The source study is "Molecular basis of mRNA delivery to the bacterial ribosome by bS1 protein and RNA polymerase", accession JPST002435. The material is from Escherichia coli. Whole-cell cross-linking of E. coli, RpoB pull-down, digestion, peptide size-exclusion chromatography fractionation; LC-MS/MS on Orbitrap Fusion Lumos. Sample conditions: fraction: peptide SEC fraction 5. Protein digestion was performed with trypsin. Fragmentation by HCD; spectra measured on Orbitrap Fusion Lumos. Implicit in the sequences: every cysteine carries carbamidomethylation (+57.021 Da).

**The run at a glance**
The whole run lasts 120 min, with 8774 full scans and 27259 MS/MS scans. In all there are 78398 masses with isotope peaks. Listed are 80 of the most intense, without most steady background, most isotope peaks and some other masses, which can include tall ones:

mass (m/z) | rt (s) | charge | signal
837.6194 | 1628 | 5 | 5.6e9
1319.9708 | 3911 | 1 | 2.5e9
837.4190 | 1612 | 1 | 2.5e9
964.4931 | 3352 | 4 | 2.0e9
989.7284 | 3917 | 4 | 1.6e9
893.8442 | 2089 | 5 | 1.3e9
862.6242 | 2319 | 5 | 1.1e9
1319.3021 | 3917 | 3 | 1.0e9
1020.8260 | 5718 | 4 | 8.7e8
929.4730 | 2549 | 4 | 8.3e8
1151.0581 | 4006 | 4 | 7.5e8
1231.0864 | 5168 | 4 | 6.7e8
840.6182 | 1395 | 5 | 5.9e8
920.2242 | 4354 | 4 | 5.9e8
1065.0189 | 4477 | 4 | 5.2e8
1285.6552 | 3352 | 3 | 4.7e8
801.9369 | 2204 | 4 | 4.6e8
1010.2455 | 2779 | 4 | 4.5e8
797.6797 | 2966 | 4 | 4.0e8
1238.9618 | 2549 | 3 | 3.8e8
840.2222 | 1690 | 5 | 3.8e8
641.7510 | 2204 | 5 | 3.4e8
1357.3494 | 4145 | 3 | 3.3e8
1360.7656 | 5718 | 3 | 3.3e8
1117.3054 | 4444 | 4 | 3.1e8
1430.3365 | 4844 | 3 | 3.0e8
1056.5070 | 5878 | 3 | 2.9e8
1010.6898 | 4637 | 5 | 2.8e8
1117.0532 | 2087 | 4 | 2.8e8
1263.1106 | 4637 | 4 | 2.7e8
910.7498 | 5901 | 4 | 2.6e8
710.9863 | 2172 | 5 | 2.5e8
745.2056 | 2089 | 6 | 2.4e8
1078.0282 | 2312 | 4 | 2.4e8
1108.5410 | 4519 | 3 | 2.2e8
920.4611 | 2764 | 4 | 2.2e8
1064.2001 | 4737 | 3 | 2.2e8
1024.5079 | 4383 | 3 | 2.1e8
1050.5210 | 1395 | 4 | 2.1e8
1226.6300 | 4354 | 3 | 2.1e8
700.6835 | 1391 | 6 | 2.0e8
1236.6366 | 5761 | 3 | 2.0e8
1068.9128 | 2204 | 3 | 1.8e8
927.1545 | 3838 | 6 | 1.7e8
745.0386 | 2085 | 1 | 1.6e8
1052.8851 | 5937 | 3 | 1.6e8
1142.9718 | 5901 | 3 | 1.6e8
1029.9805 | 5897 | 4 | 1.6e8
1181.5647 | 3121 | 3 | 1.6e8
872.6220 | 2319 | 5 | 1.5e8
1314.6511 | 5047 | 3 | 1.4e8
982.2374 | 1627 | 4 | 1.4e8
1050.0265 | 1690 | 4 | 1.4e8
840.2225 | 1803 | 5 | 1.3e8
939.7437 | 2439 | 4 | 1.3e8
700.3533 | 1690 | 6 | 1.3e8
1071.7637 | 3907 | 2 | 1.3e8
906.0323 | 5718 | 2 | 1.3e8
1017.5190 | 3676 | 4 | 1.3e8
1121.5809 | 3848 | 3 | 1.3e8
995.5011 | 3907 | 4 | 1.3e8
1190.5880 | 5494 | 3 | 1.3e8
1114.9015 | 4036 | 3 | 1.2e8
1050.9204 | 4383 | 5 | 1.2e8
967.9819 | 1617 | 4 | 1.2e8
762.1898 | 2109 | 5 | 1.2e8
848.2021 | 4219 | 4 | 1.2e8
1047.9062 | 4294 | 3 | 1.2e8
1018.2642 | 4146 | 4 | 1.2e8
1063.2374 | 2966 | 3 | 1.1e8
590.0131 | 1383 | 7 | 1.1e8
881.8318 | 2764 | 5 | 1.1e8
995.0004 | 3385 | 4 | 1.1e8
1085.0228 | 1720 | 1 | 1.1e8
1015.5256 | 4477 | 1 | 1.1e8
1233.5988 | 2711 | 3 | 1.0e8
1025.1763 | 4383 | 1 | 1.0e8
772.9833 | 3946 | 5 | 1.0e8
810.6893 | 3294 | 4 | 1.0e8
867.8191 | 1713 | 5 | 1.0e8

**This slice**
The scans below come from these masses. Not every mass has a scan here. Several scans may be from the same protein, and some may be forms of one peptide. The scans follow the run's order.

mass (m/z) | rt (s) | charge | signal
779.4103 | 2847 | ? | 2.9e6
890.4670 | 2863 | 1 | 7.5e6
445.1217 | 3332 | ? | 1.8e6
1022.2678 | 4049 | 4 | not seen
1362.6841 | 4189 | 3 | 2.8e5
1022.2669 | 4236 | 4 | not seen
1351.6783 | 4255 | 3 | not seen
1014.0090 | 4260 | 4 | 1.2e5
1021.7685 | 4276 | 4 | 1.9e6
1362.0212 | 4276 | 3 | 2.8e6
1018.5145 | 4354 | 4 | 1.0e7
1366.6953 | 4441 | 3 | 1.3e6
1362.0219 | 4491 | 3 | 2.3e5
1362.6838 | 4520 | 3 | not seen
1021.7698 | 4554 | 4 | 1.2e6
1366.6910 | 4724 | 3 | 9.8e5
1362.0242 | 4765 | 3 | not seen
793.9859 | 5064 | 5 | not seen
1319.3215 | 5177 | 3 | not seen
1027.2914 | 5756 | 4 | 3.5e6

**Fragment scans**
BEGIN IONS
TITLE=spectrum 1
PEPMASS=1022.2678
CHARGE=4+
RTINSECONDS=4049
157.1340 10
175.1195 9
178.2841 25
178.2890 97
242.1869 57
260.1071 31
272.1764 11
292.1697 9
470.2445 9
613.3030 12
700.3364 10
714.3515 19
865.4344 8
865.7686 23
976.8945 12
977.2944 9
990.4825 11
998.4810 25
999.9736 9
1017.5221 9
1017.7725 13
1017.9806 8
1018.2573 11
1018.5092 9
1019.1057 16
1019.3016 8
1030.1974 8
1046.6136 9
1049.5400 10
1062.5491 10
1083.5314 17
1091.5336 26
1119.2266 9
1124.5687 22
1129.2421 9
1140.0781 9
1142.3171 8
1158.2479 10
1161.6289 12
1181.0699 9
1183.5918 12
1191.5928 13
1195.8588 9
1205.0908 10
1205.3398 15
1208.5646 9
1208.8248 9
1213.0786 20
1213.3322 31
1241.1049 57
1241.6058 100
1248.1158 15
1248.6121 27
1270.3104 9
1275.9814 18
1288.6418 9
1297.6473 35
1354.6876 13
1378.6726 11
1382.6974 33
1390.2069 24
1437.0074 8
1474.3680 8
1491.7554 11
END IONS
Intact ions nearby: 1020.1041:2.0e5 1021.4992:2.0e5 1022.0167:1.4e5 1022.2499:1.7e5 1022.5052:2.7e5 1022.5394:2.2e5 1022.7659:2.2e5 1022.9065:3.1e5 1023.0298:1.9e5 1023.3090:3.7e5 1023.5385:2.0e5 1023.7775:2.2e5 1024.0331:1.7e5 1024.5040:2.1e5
Interpretation: VCPIETPEGPNIGLINSLSVYAQTNEYGFLETP(ox)YRK (very low)
Protein: DNA-directed RNA polymerase subunit beta (rpoB, P0A8V4), if the peptide is right
Fragment annotation:
- 260.1071: b2
- 470.2445: b4
- 700.3364: b6
- 998.4810: y16++
- 1091.5336: y18++
- 1191.5928: y20++
- 1248.6121: y21++
- 1390.2069: y24++

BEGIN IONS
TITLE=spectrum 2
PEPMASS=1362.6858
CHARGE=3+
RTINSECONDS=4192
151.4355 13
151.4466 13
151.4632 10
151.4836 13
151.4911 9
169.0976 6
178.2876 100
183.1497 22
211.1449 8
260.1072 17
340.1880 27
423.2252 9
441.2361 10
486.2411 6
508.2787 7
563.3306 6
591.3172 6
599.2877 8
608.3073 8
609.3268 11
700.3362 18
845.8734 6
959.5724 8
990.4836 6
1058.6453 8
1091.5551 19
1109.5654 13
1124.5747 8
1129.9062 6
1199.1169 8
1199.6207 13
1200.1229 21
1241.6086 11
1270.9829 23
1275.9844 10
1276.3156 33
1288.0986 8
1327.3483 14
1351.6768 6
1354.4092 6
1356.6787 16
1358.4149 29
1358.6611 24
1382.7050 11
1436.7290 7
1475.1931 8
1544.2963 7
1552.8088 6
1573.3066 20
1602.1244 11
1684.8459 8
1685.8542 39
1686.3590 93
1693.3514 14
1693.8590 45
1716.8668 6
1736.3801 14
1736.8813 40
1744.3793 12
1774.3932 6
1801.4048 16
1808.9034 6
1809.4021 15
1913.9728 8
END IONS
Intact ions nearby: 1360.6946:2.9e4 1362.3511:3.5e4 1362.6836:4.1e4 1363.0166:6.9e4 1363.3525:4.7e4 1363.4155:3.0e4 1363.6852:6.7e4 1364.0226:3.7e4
Interpretation: VCPIETP(ox)EGPNIGLINSLSVYAQTNEYGFLETPYRK (very low)
Protein: DNA-directed RNA polymerase subunit beta (rpoB, P0A8V4), if the peptide is right
Fragment annotation:
- 260.1072: b2
- 563.3306: y4
- 599.2877: b5
- 700.3362: b6
- 990.4836: y16++
- 1276.3156: y34+++
- 1356.6787: precursor-H2O+++
- 1544.2963: y27++
- 1684.8459: y30-H2O++
- 1693.8590: y30++
- 1744.3793: y31++
- 1808.9034: y32++
- 1809.4021: y32++ iso1
- 1913.9728: y34++

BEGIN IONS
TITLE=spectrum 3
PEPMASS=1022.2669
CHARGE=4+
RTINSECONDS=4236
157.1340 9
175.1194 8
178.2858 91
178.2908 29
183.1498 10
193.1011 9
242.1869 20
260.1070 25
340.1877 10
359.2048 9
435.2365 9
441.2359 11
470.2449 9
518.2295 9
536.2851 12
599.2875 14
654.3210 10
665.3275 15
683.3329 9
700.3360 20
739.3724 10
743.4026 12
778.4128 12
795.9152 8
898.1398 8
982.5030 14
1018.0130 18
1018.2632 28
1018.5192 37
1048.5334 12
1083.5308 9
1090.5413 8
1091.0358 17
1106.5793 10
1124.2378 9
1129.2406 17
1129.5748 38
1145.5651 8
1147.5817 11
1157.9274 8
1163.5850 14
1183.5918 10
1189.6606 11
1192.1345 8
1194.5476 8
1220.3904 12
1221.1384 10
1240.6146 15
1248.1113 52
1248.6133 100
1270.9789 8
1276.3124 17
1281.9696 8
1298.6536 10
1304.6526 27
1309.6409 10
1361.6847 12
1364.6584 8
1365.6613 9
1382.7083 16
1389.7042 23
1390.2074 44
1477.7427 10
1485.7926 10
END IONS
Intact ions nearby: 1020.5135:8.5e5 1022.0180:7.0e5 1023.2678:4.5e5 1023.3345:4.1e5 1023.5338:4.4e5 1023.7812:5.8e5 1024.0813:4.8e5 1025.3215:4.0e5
Interpretation: unknown

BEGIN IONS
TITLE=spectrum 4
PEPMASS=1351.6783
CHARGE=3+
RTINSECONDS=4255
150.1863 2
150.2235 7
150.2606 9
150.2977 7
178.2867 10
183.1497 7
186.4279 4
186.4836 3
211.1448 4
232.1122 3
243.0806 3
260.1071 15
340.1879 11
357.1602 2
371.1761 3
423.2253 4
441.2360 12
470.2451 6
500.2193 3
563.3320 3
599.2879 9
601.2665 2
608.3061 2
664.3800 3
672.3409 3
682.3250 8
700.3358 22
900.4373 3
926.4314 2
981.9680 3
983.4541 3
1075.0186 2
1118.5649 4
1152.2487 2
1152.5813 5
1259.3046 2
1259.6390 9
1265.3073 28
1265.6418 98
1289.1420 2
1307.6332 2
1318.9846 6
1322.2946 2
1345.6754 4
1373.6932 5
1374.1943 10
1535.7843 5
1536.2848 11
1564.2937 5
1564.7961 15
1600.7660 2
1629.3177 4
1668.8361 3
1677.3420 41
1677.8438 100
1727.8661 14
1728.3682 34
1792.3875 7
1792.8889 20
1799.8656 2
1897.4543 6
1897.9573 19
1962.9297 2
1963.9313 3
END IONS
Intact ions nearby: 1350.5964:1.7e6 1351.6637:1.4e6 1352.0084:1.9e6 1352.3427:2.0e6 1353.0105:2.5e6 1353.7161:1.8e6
Interpretation: VCPIETPEGPNIGLINSLSVYAQTN(-nh3)EYGFLETPYRK (very low)
Protein: DNA-directed RNA polymerase subunit beta (rpoB, P0A8V4), if the peptide is right
Fragment annotation:
- 232.1122: a2
- 260.1071: b2
- 340.1879: int. PIE
- 357.1602: b3
- 371.1761: int. CPI
- 441.2360: int. PIET
- 470.2451: b4
- 500.2193: int. CPIE
- 563.3320: y4
- 599.2879: b5
- 608.3061: int. PEGPNI
- 664.3800: y5
- 672.3409: a6
- 682.3250: b6-H2O
- 700.3358: b6
- 900.4373: y15++
- 926.4314: b8
- 981.9680: y16++
- 983.4541: b9
- 1075.0186: y18++
- 1265.3073: y34+++
- 1265.6418: y34+++ iso1
- 1307.6332: b12
- 1345.6754: precursor-H2O+++
- 1373.6932: y24++
- 1374.1943: y24++ iso1
- 1535.7843: y27++
- 1536.2848: y27++ iso1
- 1564.2937: y28++
- 1564.7961: y28++ iso1
- 1600.7660: y13
- 1668.8361: y30-NH3++
- 1677.3420: y30++
- 1677.8438: y30++ iso1
- 1727.8661: y31++
- 1728.3682: y31++ iso1
- 1792.3875: y32++
- 1792.8889: y32++ iso1
- 1799.8656: y15
- 1897.4543: y34++
- 1897.9573: y34++ iso1
- 1962.9297: y16
- 1963.9313: y16 iso1

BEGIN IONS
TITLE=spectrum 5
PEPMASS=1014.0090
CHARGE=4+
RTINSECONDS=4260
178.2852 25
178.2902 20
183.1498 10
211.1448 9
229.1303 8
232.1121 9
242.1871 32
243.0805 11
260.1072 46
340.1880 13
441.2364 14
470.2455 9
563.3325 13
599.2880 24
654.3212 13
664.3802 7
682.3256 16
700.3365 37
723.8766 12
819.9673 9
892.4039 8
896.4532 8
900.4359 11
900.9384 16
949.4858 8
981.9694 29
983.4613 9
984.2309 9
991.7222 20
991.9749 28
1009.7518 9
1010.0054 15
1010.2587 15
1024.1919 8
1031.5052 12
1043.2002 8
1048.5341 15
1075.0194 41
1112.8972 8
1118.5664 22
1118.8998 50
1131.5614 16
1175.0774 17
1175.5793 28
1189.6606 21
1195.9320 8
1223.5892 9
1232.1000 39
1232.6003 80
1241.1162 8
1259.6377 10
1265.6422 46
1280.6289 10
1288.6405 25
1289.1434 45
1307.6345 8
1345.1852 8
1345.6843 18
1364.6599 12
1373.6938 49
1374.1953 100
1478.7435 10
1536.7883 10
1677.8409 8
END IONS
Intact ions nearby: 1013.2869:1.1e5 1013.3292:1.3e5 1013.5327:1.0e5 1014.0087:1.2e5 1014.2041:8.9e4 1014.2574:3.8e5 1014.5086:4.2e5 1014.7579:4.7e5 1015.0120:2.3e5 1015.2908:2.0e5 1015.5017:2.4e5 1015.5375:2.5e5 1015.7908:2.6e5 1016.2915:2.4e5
Interpretation: VCPIETPEGPNIGLINSLSVYAQTN(-nh3)EYGFLETPYRK (low) or VCPIETPEGPNIGLINSLSVYAQ(-nh3)TNEYGFLETPYRK (very low)
Protein: DNA-directed RNA polymerase subunit beta (rpoB, P0A8V4), if the peptide is right
Fragment annotation for the first candidate:
- 232.1121: a2
- 260.1072: b2
- 340.1880: int. PIE
- 441.2364: int. PIET
- 470.2455: b4
- 563.3325: y4
- 599.2880: b5
- 664.3802: y5
- 682.3256: b6-H2O
- 700.3365: b6
- 900.4359: y15++
- 900.9384: y15++ iso1
- 981.9694: y16++
- 983.4613: b9
- 1009.7518: precursor-NH3++++
- 1010.0054: precursor-NH3++++ iso1
- 1010.2587: precursor-NH3++++ iso2
- 1024.1919: y27+++
- 1031.5052: y17++
- 1043.2002: y28+++
- 1075.0194: y18++
- 1118.5664: y30+++
- 1118.8998: y30+++ iso1
- 1131.5614: y19++
- 1175.0774: y20++
- 1175.5793: y20++ iso1
- 1223.5892: y21-NH3++
- 1232.1000: y21++
- 1232.6003: y21++ iso1
- 1288.6405: y22++
- 1289.1434: y22++ iso1
- 1307.6345: b12
- 1345.1852: y23++
- 1345.6843: y23++ iso1
- 1364.6599: b13
- 1373.6938: y24++
- 1374.1953: y24++ iso1
- 1478.7435: y26-NH3++

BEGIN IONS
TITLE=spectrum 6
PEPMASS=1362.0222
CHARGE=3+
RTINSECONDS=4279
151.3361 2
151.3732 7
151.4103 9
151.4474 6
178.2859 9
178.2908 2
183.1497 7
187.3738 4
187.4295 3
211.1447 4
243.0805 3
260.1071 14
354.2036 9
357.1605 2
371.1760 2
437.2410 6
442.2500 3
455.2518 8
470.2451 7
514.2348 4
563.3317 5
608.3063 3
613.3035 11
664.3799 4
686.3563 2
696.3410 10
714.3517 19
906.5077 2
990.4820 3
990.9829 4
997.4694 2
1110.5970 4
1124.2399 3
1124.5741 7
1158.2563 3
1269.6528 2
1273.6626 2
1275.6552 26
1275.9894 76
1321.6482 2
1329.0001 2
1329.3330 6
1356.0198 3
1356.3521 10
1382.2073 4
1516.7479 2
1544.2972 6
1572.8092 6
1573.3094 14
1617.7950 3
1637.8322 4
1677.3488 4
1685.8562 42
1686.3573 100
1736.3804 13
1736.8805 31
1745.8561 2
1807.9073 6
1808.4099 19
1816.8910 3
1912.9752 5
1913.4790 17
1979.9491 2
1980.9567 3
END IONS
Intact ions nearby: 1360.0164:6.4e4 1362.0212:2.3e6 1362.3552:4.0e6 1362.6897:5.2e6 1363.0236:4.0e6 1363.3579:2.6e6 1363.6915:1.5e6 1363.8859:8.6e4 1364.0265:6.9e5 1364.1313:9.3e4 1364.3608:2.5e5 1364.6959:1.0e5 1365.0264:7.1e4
Interpretation: VCPIE(me)TPEGPNIGLINSLSVYAQTNEYGFLETPYRK (high)
Protein: DNA-directed RNA polymerase subunit beta (rpoB, P0A8V4)
Fragment annotation:
- 260.1071: b2
- 354.2036: int. PIE(me)
- 357.1605: b3
- 371.1760: int. CPI
- 442.2500: a4
- 455.2518: int. PIE(me)T
- 470.2451: b4
- 514.2348: int. CPIE(me)
- 563.3317: y4
- 608.3063: int. PEGPNI
- 613.3035: b5
- 664.3799: y5
- 686.3563: a6
- 696.3410: b6-H2O
- 714.3517: b6
- 906.5077: y7
- 990.4820: y16++
- 990.9829: y16++ iso1
- 997.4694: b9
- 1110.5970: y9
- 1273.6626: y10
- 1275.6552: y34+++
- 1275.9894: y34+++ iso1
- 1321.6482: b12
- 1329.0001: y35+++
- 1329.3330: y35+++ iso1
- 1356.0198: precursor-H2O+++
- 1356.3521: precursor-NH3+++
- 1382.2073: y24++
- 1516.7479: y12
- 1544.2972: y27++
- 1572.8092: y28++
- 1573.3094: y28++ iso1
- 1617.7950: y13
- 1677.3488: y30-NH3++
- 1685.8562: y30++
- 1686.3573: y30++ iso1
- 1736.3804: y31++
- 1736.8805: y31++ iso1
- 1745.8561: y14
- 1807.9073: y32++
- 1808.4099: y32++ iso1
- 1816.8910: y15
- 1912.9752: y34++
- 1913.4790: y34++ iso1
- 1979.9491: y16
- 1980.9567: y16 iso1

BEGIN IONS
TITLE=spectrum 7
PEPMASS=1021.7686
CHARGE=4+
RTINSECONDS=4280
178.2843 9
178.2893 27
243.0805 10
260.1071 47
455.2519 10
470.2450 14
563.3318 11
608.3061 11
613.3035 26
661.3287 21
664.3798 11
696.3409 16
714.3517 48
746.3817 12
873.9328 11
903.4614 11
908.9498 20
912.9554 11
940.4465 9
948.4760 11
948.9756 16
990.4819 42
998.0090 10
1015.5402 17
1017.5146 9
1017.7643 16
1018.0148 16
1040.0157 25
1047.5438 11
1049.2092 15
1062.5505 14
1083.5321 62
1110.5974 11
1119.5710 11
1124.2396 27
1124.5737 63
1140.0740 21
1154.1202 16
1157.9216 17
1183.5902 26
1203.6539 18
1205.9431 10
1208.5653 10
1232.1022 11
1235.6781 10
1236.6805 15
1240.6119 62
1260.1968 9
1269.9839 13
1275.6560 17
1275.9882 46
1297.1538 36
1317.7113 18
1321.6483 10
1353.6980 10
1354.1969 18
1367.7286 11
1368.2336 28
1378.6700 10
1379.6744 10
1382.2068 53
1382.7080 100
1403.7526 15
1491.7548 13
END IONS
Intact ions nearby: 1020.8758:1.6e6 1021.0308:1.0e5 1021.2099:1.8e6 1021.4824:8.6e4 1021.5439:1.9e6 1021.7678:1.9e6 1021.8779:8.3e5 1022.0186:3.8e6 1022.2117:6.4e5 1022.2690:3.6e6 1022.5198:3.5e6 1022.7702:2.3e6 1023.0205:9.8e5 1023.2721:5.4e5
Same neutral mass as scan 6, in a different charge state and at about the same time. The peaks in common include scan 6's b6, b12, y4, y5, y9, y16++, y24++ and y34+++.
Interpretation: VCPIE(me)TPEGPNIGLINSLSVYAQTNEYGFLETPYRK (high)
Protein: DNA-directed RNA polymerase subunit beta (rpoB, P0A8V4)
Fragment annotation:
- 260.1071: b2
- 455.2519: int. PIE(me)T
- 470.2450: b4
- 563.3318: y4
- 608.3061: int. PEGPNI
- 613.3035: b5
- 664.3798: y5
- 696.3409: b6-H2O
- 714.3517: b6
- 908.9498: y15++
- 940.4465: b8
- 990.4819: y16++
- 1017.5146: precursor-NH3++++
- 1017.7643: precursor-NH3++++ iso1
- 1018.0148: precursor-NH3++++ iso2
- 1040.0157: y17++
- 1083.5321: y18++
- 1110.5974: y9
- 1124.2396: y30+++
- 1124.5737: y30+++ iso1
- 1140.0740: y19++
- 1157.9216: y31+++
- 1183.5902: y20++
- 1208.5653: b11
- 1232.1022: y21-NH3++
- 1240.6119: y21++
- 1275.6560: y34+++
- 1275.9882: y34+++ iso1
- 1297.1538: y22++
- 1321.6483: b12
- 1353.6980: y23++
- 1354.1969: y23++ iso1
- 1378.6700: b13
- 1379.6744: b13 iso1
- 1382.2068: y24++
- 1382.7080: y24++ iso1
- 1491.7548: b14

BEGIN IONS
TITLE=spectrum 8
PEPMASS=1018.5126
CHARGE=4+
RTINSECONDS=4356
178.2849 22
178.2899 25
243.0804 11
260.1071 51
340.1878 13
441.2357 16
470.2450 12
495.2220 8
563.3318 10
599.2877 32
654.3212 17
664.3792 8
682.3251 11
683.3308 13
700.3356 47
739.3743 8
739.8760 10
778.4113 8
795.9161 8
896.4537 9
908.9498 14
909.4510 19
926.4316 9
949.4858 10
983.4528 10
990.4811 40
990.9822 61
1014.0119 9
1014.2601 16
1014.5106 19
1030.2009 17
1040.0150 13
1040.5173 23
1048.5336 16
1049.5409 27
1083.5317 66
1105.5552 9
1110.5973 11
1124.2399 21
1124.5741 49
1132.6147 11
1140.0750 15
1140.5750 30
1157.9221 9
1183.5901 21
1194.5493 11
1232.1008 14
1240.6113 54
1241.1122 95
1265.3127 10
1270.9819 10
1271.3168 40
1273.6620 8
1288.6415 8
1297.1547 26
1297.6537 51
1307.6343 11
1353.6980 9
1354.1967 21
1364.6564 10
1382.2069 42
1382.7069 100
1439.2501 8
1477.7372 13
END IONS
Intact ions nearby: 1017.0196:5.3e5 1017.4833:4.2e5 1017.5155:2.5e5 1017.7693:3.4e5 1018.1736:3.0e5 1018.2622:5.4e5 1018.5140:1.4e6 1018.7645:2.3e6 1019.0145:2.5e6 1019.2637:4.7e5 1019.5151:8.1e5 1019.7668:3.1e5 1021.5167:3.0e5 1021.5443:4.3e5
Interpretation: VCPIETPEGPNIGLINSLSVYAQTNEYGFLETPYRK with an M+1 precursor (high) or VCPIETPEGPNIGLIN(deam)SLSVYAQTNEYGFLETPYRK (very low)
Protein: DNA-directed RNA polymerase subunit beta (rpoB, P0A8V4)
Fragment annotation for the first candidate:
- 260.1071: b2
- 340.1878: int. PIE
- 441.2357: int. PIET
- 470.2450: b4
- 495.2220: int. PEGPN
- 563.3318: y4
- 599.2877: b5
- 664.3792: y5
- 682.3251: b6-H2O
- 683.3308: b6-H2O iso1
- 700.3356: b6
- 908.9498: y15++
- 909.4510: y15++ iso1
- 926.4316: b8
- 983.4528: b9
- 990.4811: y16++
- 990.9822: y16++ iso1
- 1014.0119: precursor-NH3++++
- 1014.2601: precursor-NH3++++ iso1
- 1014.5106: precursor-NH3++++ iso2
- 1040.0150: y17++
- 1040.5173: y17++ iso1
- 1083.5317: y18++
- 1110.5973: y9
- 1124.2399: y30+++
- 1124.5741: y30+++ iso1
- 1140.0750: y19++
- 1140.5750: y19++ iso1
- 1157.9221: y31+++
- 1183.5901: y20++
- 1194.5493: b11
- 1232.1008: y21-NH3++
- 1240.6113: y21++
- 1241.1122: y21++ iso1
- 1270.9819: y34+++
- 1271.3168: y34+++ iso1
- 1273.6620: y10
- 1288.6415: y22-NH3++
- 1297.1547: y22++
- 1297.6537: y22++ iso1
- 1307.6343: b12
- 1353.6980: y23++
- 1354.1967: y23++ iso1
- 1364.6564: b13
- 1382.2069: y24++
- 1382.7069: y24++ iso1
- 1477.7372: b14

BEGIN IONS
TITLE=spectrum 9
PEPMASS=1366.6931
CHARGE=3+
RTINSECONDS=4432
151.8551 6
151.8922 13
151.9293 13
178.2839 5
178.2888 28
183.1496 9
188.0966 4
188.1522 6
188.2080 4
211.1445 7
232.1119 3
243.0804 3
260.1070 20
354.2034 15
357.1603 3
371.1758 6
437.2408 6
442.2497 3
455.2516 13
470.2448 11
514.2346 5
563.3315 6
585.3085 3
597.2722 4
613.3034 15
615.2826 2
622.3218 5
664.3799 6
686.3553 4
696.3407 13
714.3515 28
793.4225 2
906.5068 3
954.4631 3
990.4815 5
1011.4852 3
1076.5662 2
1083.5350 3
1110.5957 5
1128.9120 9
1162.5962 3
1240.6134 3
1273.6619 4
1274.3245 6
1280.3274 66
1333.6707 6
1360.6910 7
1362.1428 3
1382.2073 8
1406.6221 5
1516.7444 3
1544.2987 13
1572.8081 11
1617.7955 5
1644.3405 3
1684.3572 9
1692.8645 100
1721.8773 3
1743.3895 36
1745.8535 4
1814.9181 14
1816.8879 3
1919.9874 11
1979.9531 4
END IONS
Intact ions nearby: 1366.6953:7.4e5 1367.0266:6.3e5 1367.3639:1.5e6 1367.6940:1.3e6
Relative to scan 7, this peptide measures about 14.01 Da heavier. The peaks in common include scan 7's b6, y4, y5, y9, y16++, y18++, y21++ and y24++. Shifted by that mass, divided by the ion's charge: that scan's b8 to 954.4631, y34+++ to 1280.3274.
Interpretation: VCPIE(me)TPE(me)GPNIGLINSLSVYAQTNEYGFLETPYRK (high)
Protein: DNA-directed RNA polymerase subunit beta (rpoB, P0A8V4)
Fragment annotation:
- 183.1496: int. PI-CO
- 211.1445: int. PI
- 232.1119: a2
- 260.1070: b2
- 354.2034: int. PIE(me)
- 357.1603: b3
- 371.1758: int. CPI
- 442.2497: a4
- 455.2516: int. PIE(me)T
- 470.2448: b4
- 514.2346: int. CPIE(me)
- 563.3315: y4
- 585.3085: a5
- 613.3034: b5
- 622.3218: int. PE(me)GPNI
- 664.3799: y5
- 686.3553: a6
- 696.3407: b6-H2O
- 714.3515: b6
- 793.4225: y6
- 906.5068: y7
- 954.4631: b8
- 990.4815: y16++
- 1011.4852: b9
- 1083.5350: y18++
- 1110.5957: y9
- 1240.6134: y21++
- 1273.6619: y10
- 1280.3274: y34+++
- 1333.6707: y35+++
- 1360.6910: precursor-H2O+++
- 1382.2073: y24++
- 1516.7444: y12
- 1544.2987: y27++
- 1572.8081: y28++
- 1617.7955: y13
- 1644.3405: y29++
- 1684.3572: y30-NH3++
- 1692.8645: y30++
- 1743.3895: y31++
- 1745.8535: y14
- 1814.9181: y32++
- 1816.8879: y15
- 1919.9874: y34++
- 1979.9531: y16

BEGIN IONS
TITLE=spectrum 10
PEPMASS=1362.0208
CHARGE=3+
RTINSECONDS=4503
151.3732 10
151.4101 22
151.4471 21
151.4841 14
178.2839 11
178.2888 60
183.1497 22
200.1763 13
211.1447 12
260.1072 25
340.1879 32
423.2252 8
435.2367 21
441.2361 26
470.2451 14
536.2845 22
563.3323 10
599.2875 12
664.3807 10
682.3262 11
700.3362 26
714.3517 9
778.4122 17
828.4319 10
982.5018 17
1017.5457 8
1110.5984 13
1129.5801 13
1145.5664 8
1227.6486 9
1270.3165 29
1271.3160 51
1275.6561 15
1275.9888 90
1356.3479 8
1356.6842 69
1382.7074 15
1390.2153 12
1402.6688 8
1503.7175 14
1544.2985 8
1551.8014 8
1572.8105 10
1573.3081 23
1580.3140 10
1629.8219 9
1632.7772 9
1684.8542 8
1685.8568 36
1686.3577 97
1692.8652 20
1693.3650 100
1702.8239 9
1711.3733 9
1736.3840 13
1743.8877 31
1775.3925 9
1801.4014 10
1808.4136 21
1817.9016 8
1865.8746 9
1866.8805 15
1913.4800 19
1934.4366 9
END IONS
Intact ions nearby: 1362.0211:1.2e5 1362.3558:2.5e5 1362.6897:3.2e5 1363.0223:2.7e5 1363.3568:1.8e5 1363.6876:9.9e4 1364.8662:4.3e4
Interpretation: VCPIETPE(me)GPNIGLINSLSVYAQTNEYGFLETPYRK (very low)
Protein: DNA-directed RNA polymerase subunit beta (rpoB, P0A8V4), if the peptide is right
Fragment annotation:
- 260.1072: b2
- 470.2451: b4
- 563.3323: y4
- 599.2875: b5
- 664.3807: y5
- 682.3262: b6-H2O
- 700.3362: b6
- 1110.5984: y9
- 1275.6561: y34+++
- 1356.3479: precursor-NH3+++
- 1544.2985: y27++
- 1572.8105: y28++
- 1573.3081: y28++ iso1
- 1692.8652: y30++

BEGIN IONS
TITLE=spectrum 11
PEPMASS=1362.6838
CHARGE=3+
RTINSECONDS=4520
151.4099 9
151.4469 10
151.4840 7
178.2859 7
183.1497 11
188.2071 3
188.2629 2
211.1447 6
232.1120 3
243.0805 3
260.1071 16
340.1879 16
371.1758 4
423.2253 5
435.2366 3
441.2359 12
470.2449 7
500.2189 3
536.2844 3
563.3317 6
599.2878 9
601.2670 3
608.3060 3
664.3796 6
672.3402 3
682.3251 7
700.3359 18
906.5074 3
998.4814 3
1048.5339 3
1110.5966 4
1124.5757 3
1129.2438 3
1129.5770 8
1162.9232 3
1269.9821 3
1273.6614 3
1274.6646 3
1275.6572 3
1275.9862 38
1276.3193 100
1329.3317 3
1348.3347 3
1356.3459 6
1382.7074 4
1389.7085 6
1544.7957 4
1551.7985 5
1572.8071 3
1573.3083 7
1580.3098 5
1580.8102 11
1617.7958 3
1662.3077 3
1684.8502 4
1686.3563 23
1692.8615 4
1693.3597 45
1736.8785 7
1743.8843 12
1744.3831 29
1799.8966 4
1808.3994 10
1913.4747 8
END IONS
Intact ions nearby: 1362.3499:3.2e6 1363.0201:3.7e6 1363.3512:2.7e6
Interpretation: not identified

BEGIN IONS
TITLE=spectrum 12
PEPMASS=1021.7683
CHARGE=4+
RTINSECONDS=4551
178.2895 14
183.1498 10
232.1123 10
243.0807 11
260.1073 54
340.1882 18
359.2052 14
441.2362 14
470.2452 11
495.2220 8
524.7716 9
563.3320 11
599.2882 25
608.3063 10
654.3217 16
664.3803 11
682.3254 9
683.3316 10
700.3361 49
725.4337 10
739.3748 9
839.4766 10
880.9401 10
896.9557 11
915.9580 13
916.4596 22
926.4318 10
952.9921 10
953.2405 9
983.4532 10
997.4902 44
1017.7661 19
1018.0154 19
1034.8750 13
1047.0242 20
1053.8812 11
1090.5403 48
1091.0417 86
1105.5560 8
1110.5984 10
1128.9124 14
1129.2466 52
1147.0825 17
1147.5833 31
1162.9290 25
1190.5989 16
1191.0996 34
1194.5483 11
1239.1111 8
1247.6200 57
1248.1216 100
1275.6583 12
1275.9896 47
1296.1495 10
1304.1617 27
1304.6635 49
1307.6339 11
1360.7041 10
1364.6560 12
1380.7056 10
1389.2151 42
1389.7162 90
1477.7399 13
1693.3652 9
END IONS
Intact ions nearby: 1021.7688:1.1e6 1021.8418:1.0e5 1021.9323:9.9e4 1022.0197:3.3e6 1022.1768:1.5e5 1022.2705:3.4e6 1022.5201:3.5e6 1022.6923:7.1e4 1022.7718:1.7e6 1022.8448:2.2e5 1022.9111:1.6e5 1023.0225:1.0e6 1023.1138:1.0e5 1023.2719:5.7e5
Same neutral mass as scan 6, at another charge, but 5 min later. A modification may sit on another residue here, which would move the fragments between the two sites. The peaks in common include scan 6's b2, b4, y4, y5, y9 and y34+++.
Interpretation: VCPIETPEGPNIGLINSLSVYAQTNE(me)YGFLETPYRK (moderate) or VCPIETPEGPNIGLINSLSVYAQTNEYGFLE(me)TPYRK (very low)
Protein: DNA-directed RNA polymerase subunit beta (rpoB, P0A8V4), if the peptide is right
Fragment annotation for the first candidate:
- 232.1123: a2
- 260.1073: b2
- 340.1882: int. PIE
- 441.2362: int. PIET
- 470.2452: b4
- 495.2220: int. PEGPN
- 563.3320: y4
- 599.2882: b5
- 608.3063: int. PEGPNI
- 664.3803: y5
- 682.3254: b6-H2O
- 700.3361: b6
- 915.9580: y15++
- 916.4596: y15++ iso1
- 926.4318: b8
- 983.4532: b9
- 997.4902: y16++
- 1047.0242: y17++
- 1090.5403: y18++
- 1091.0417: y18++ iso1
- 1110.5984: y9
- 1128.9124: y30+++
- 1129.2466: y30+++ iso1
- 1147.0825: y19++
- 1147.5833: y19++ iso1
- 1190.5989: y20++
- 1191.0996: y20++ iso1
- 1194.5483: b11
- 1239.1111: y21-NH3++
- 1247.6200: y21++
- 1248.1216: y21++ iso1
- 1275.6583: y34+++
- 1275.9896: y34+++ iso1
- 1304.1617: y22++
- 1304.6635: y22++ iso1
- 1307.6339: b12
- 1360.7041: y23++
- 1364.6560: b13
- 1380.7056: y24-NH3++
- 1389.2151: y24++
- 1389.7162: y24++ iso1
- 1477.7399: b14

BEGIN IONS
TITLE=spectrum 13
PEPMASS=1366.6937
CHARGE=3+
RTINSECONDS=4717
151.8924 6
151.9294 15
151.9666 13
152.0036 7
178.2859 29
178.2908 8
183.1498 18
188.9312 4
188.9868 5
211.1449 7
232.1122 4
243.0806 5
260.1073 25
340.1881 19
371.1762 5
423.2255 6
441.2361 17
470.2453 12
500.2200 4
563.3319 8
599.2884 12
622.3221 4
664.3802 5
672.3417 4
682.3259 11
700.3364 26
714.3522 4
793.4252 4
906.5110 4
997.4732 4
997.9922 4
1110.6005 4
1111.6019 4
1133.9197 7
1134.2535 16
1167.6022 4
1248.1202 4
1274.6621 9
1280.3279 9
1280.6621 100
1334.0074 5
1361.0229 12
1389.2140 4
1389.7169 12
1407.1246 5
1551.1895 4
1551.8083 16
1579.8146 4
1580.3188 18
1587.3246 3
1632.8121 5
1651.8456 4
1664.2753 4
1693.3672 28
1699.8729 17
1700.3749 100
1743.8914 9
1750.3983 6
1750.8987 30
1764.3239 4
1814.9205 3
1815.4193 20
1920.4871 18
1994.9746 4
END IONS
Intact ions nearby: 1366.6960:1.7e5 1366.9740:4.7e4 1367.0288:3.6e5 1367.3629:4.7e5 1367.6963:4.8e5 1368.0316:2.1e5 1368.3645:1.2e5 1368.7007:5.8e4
Interpretation: VCPIETPE(me)GPNIGLINSLSVYAQTNE(me)YGFLETPYRK (low)
Protein: DNA-directed RNA polymerase subunit beta (rpoB, P0A8V4), if the peptide is right
Fragment annotation:
- 232.1122: a2
- 260.1073: b2
- 340.1881: int. PIE
- 371.1762: int. CPI
- 441.2361: int. PIET
- 470.2453: b4
- 500.2200: int. CPIE
- 563.3319: y4
- 599.2884: b5
- 622.3221: int. PE(me)GPNI
- 664.3802: y5
- 672.3417: a6
- 682.3259: b6-H2O
- 700.3364: b6
- 793.4252: y6
- 906.5110: y7
- 997.4732: b9
- 1110.6005: y9
- 1111.6019: y9 iso1
- 1280.3279: y34+++
- 1361.0229: precursor-NH3+++
- 1389.2140: y24++
- 1579.8146: y28++
- 1699.8729: y30++
- 1750.3983: y31++
- 1814.9205: y32++

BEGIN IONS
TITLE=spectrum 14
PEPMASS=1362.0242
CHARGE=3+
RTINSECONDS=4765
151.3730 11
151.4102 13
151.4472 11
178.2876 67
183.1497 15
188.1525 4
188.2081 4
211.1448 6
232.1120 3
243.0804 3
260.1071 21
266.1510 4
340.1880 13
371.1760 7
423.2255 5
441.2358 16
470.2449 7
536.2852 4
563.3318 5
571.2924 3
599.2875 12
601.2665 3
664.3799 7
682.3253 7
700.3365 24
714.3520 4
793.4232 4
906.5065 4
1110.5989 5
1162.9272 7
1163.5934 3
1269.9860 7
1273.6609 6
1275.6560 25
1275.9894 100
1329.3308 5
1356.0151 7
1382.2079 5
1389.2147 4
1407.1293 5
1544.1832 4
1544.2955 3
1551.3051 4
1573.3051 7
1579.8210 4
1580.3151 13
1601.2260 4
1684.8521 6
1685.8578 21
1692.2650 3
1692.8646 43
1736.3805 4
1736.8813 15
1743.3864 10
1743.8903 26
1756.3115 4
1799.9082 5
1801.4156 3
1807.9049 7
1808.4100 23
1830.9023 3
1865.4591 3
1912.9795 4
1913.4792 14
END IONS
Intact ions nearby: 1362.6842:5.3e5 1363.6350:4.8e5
Interpretation: VCPIETPEGPNIGLINSLSVYAQTNE(me)YGFLETPYRK (very low)
Protein: DNA-directed RNA polymerase subunit beta (rpoB, P0A8V4), if the peptide is right
Fragment annotation:
- 232.1120: a2
- 260.1071: b2
- 340.1880: int. PIE
- 371.1760: int. CPI
- 441.2358: int. PIET
- 470.2449: b4
- 563.3318: y4
- 571.2924: a5
- 599.2875: b5
- 664.3799: y5
- 682.3253: b6-H2O
- 700.3365: b6
- 793.4232: y6
- 906.5065: y7
- 1110.5989: y9
- 1273.6609: y10
- 1275.6560: y34+++
- 1275.9894: y34+++ iso1
- 1356.0151: precursor-H2O+++
- 1389.2147: y24++
- 1551.3051: y27++
- 1579.8210: y28++
- 1580.3151: y28++ iso1
- 1692.8646: y30++
- 1743.3864: y31++
- 1743.8903: y31++ iso1
- 1807.9049: y32++
- 1808.4100: y32++ iso1
- 1830.9023: y15
- 1912.9795: y34++
- 1913.4792: y34++ iso1

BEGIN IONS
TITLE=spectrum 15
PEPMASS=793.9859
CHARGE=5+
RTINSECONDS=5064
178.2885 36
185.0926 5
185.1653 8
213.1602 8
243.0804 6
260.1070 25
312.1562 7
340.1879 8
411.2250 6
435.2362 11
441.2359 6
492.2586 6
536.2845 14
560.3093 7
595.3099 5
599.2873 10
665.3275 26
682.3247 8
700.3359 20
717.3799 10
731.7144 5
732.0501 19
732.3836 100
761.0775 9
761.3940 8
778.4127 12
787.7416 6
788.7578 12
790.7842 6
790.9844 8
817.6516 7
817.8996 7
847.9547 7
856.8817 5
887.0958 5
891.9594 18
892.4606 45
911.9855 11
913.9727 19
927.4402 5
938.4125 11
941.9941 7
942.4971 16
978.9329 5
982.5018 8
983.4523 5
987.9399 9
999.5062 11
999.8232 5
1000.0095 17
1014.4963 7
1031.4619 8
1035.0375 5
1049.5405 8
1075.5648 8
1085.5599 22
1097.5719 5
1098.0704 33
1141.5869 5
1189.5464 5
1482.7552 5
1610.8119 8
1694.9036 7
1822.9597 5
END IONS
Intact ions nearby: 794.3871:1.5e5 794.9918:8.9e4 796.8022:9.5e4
Interpretation: VCPIETPEGPNIGLINSLSVYAQTNEYGFLETPYR + an aluminium ion in place of three protons (+23.958 Da) (site open) (low)
Protein: DNA-directed RNA polymerase subunit beta (rpoB, P0A8V4), if the peptide is right
Fragment annotation:
- 260.1070: b2
- 340.1879: int. PIE
- 435.2362: y3
- 441.2359: int. PIET
- 536.2845: y4
- 599.2873: b5
- 665.3275: y5
- 682.3247: b6-H2O
- 700.3359: b6
- 778.4127: y6
- 856.8817: y14++
- 938.4125: y15++
- 978.9329: y16-H2O++
- 982.5018: y8
- 983.4523: b9
- 987.9399: y16++
- 1031.4619: y17++

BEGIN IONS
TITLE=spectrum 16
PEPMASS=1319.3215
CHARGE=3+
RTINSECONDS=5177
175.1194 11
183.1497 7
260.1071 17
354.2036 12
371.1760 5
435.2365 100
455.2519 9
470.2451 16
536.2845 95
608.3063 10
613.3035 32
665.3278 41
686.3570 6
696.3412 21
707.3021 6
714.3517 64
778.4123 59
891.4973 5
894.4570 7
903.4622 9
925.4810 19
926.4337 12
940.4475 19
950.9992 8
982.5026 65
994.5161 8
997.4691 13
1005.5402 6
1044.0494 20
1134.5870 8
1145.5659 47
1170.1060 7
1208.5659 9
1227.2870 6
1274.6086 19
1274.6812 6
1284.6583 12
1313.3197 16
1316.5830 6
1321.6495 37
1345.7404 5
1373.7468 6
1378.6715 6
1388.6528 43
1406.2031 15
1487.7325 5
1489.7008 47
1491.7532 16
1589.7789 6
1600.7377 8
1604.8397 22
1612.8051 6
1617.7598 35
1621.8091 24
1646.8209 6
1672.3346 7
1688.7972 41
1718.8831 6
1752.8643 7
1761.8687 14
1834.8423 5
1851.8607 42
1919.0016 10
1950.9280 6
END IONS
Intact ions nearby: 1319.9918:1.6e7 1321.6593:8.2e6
Compared with scan 6, this peptide measures about 128.10 Da lighter. Shared peaks include that scan's b2, b4, b5, b6, b9 and b12. Moved by the same mass: scan 6's y4 to 435.2365 (y3 here), y5 to 536.2845 (y4 here), y7 to 778.4123 (y6 here), y9 to 982.5026 (y8 here), y10 to 1145.5659 (y9 here).
Interpretation: VCPIE(me)TPEGPNIGLINSLSVYAQTNEYGFLETPYR (high)
Protein: DNA-directed RNA polymerase subunit beta (rpoB, P0A8V4)
Fragment annotation:
- 175.1194: y1
- 260.1071: b2
- 354.2036: int. PIE(me)
- 371.1760: int. CPI
- 435.2365: y3
- 455.2519: int. PIE(me)T
- 470.2451: b4
- 536.2845: y4
- 608.3063: int. PEGPNI
- 613.3035: b5
- 665.3278: y5
- 686.3570: a6
- 696.3412: b6-H2O
- 714.3517: b6
- 778.4123: y6
- 925.4810: y7
- 926.4337: y15++
- 940.4475: b8
- 982.5026: y8
- 997.4691: b9
- 1145.5659: y9
- 1208.5659: b11
- 1274.6086: y10
- 1313.3197: precursor-H2O+++
- 1321.6495: b12
- 1378.6715: b13
- 1388.6528: y11
- 1489.7008: y12
- 1491.7532: b14
- 1600.7377: y13-NH3
- 1604.8397: b15
- 1612.8051: y29-H2O++
- 1617.7598: y13
- 1621.8091: y29++
- 1672.3346: y30++
- 1688.7972: y14
- 1718.8831: b16
- 1834.8423: y15-NH3
- 1851.8607: y15
- 1919.0016: b18
- 1950.9280: y16

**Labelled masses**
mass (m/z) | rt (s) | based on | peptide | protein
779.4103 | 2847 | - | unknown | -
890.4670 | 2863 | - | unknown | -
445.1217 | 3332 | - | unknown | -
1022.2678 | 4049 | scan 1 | VCPIETPEGPNIGLINSLSVYAQTNEYGFLETP(ox)YRK (only a guess) | rpoB, if the peptide is right
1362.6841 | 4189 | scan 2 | VCPIETP(ox)EGPNIGLINSLSVYAQTNEYGFLETPYRK (only a guess) | rpoB, if the peptide is right
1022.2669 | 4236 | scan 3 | unknown | -
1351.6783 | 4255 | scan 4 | VCPIETPEGPNIGLINSLSVYAQTN(-nh3)EYGFLETPYRK (only a guess) | rpoB, if the peptide is right
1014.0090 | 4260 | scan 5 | VCPIETPEGPNIGLINSLSVYAQTN(-nh3)EYGFLETPYRK (only a guess) | rpoB, if the peptide is right
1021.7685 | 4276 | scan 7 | VCPIE(me)TPEGPNIGLINSLSVYAQTNEYGFLETPYRK | rpoB
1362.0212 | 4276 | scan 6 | VCPIE(me)TPEGPNIGLINSLSVYAQTNEYGFLETPYRK | rpoB
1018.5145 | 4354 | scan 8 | VCPIETPEGPNIGLINSLSVYAQTNEYGFLETPYRK with an M+1 precursor | rpoB
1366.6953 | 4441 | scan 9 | VCPIE(me)TPE(me)GPNIGLINSLSVYAQTNEYGFLETPYRK | rpoB
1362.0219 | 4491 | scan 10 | VCPIETPE(me)GPNIGLINSLSVYAQTNEYGFLETPYRK (only a guess) | rpoB, if the peptide is right
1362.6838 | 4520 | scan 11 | unknown | -
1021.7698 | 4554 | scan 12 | VCPIETPEGPNIGLINSLSVYAQTNE(me)YGFLETPYRK (uncertain) | rpoB, if the peptide is right
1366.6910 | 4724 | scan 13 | VCPIETPE(me)GPNIGLINSLSVYAQTNE(me)YGFLETPYRK (only a guess) | rpoB, if the peptide is right
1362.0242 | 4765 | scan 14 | VCPIETPEGPNIGLINSLSVYAQTNE(me)YGFLETPYRK (only a guess) | rpoB, if the peptide is right
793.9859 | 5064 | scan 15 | VCPIETPEGPNIGLINSLSVYAQTNEYGFLETPYR with an aluminium ion in place of three protons (+23.958 Da) (unlocalised) (only a guess) | rpoB, if the peptide is right
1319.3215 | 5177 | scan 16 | VCPIE(me)TPEGPNIGLINSLSVYAQTNEYGFLETPYR | rpoB
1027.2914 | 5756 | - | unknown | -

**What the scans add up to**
- Scans 6, 7, 8, 9 and 16: 2 peptides of DNA-directed RNA polymerase subunit beta (rpoB, P0A8V4). These scans cover residues 558-593 of its 1342 residues. Scans 1, 2, 4, 5, 10, 12, 13, 14 and 15 may belong here too.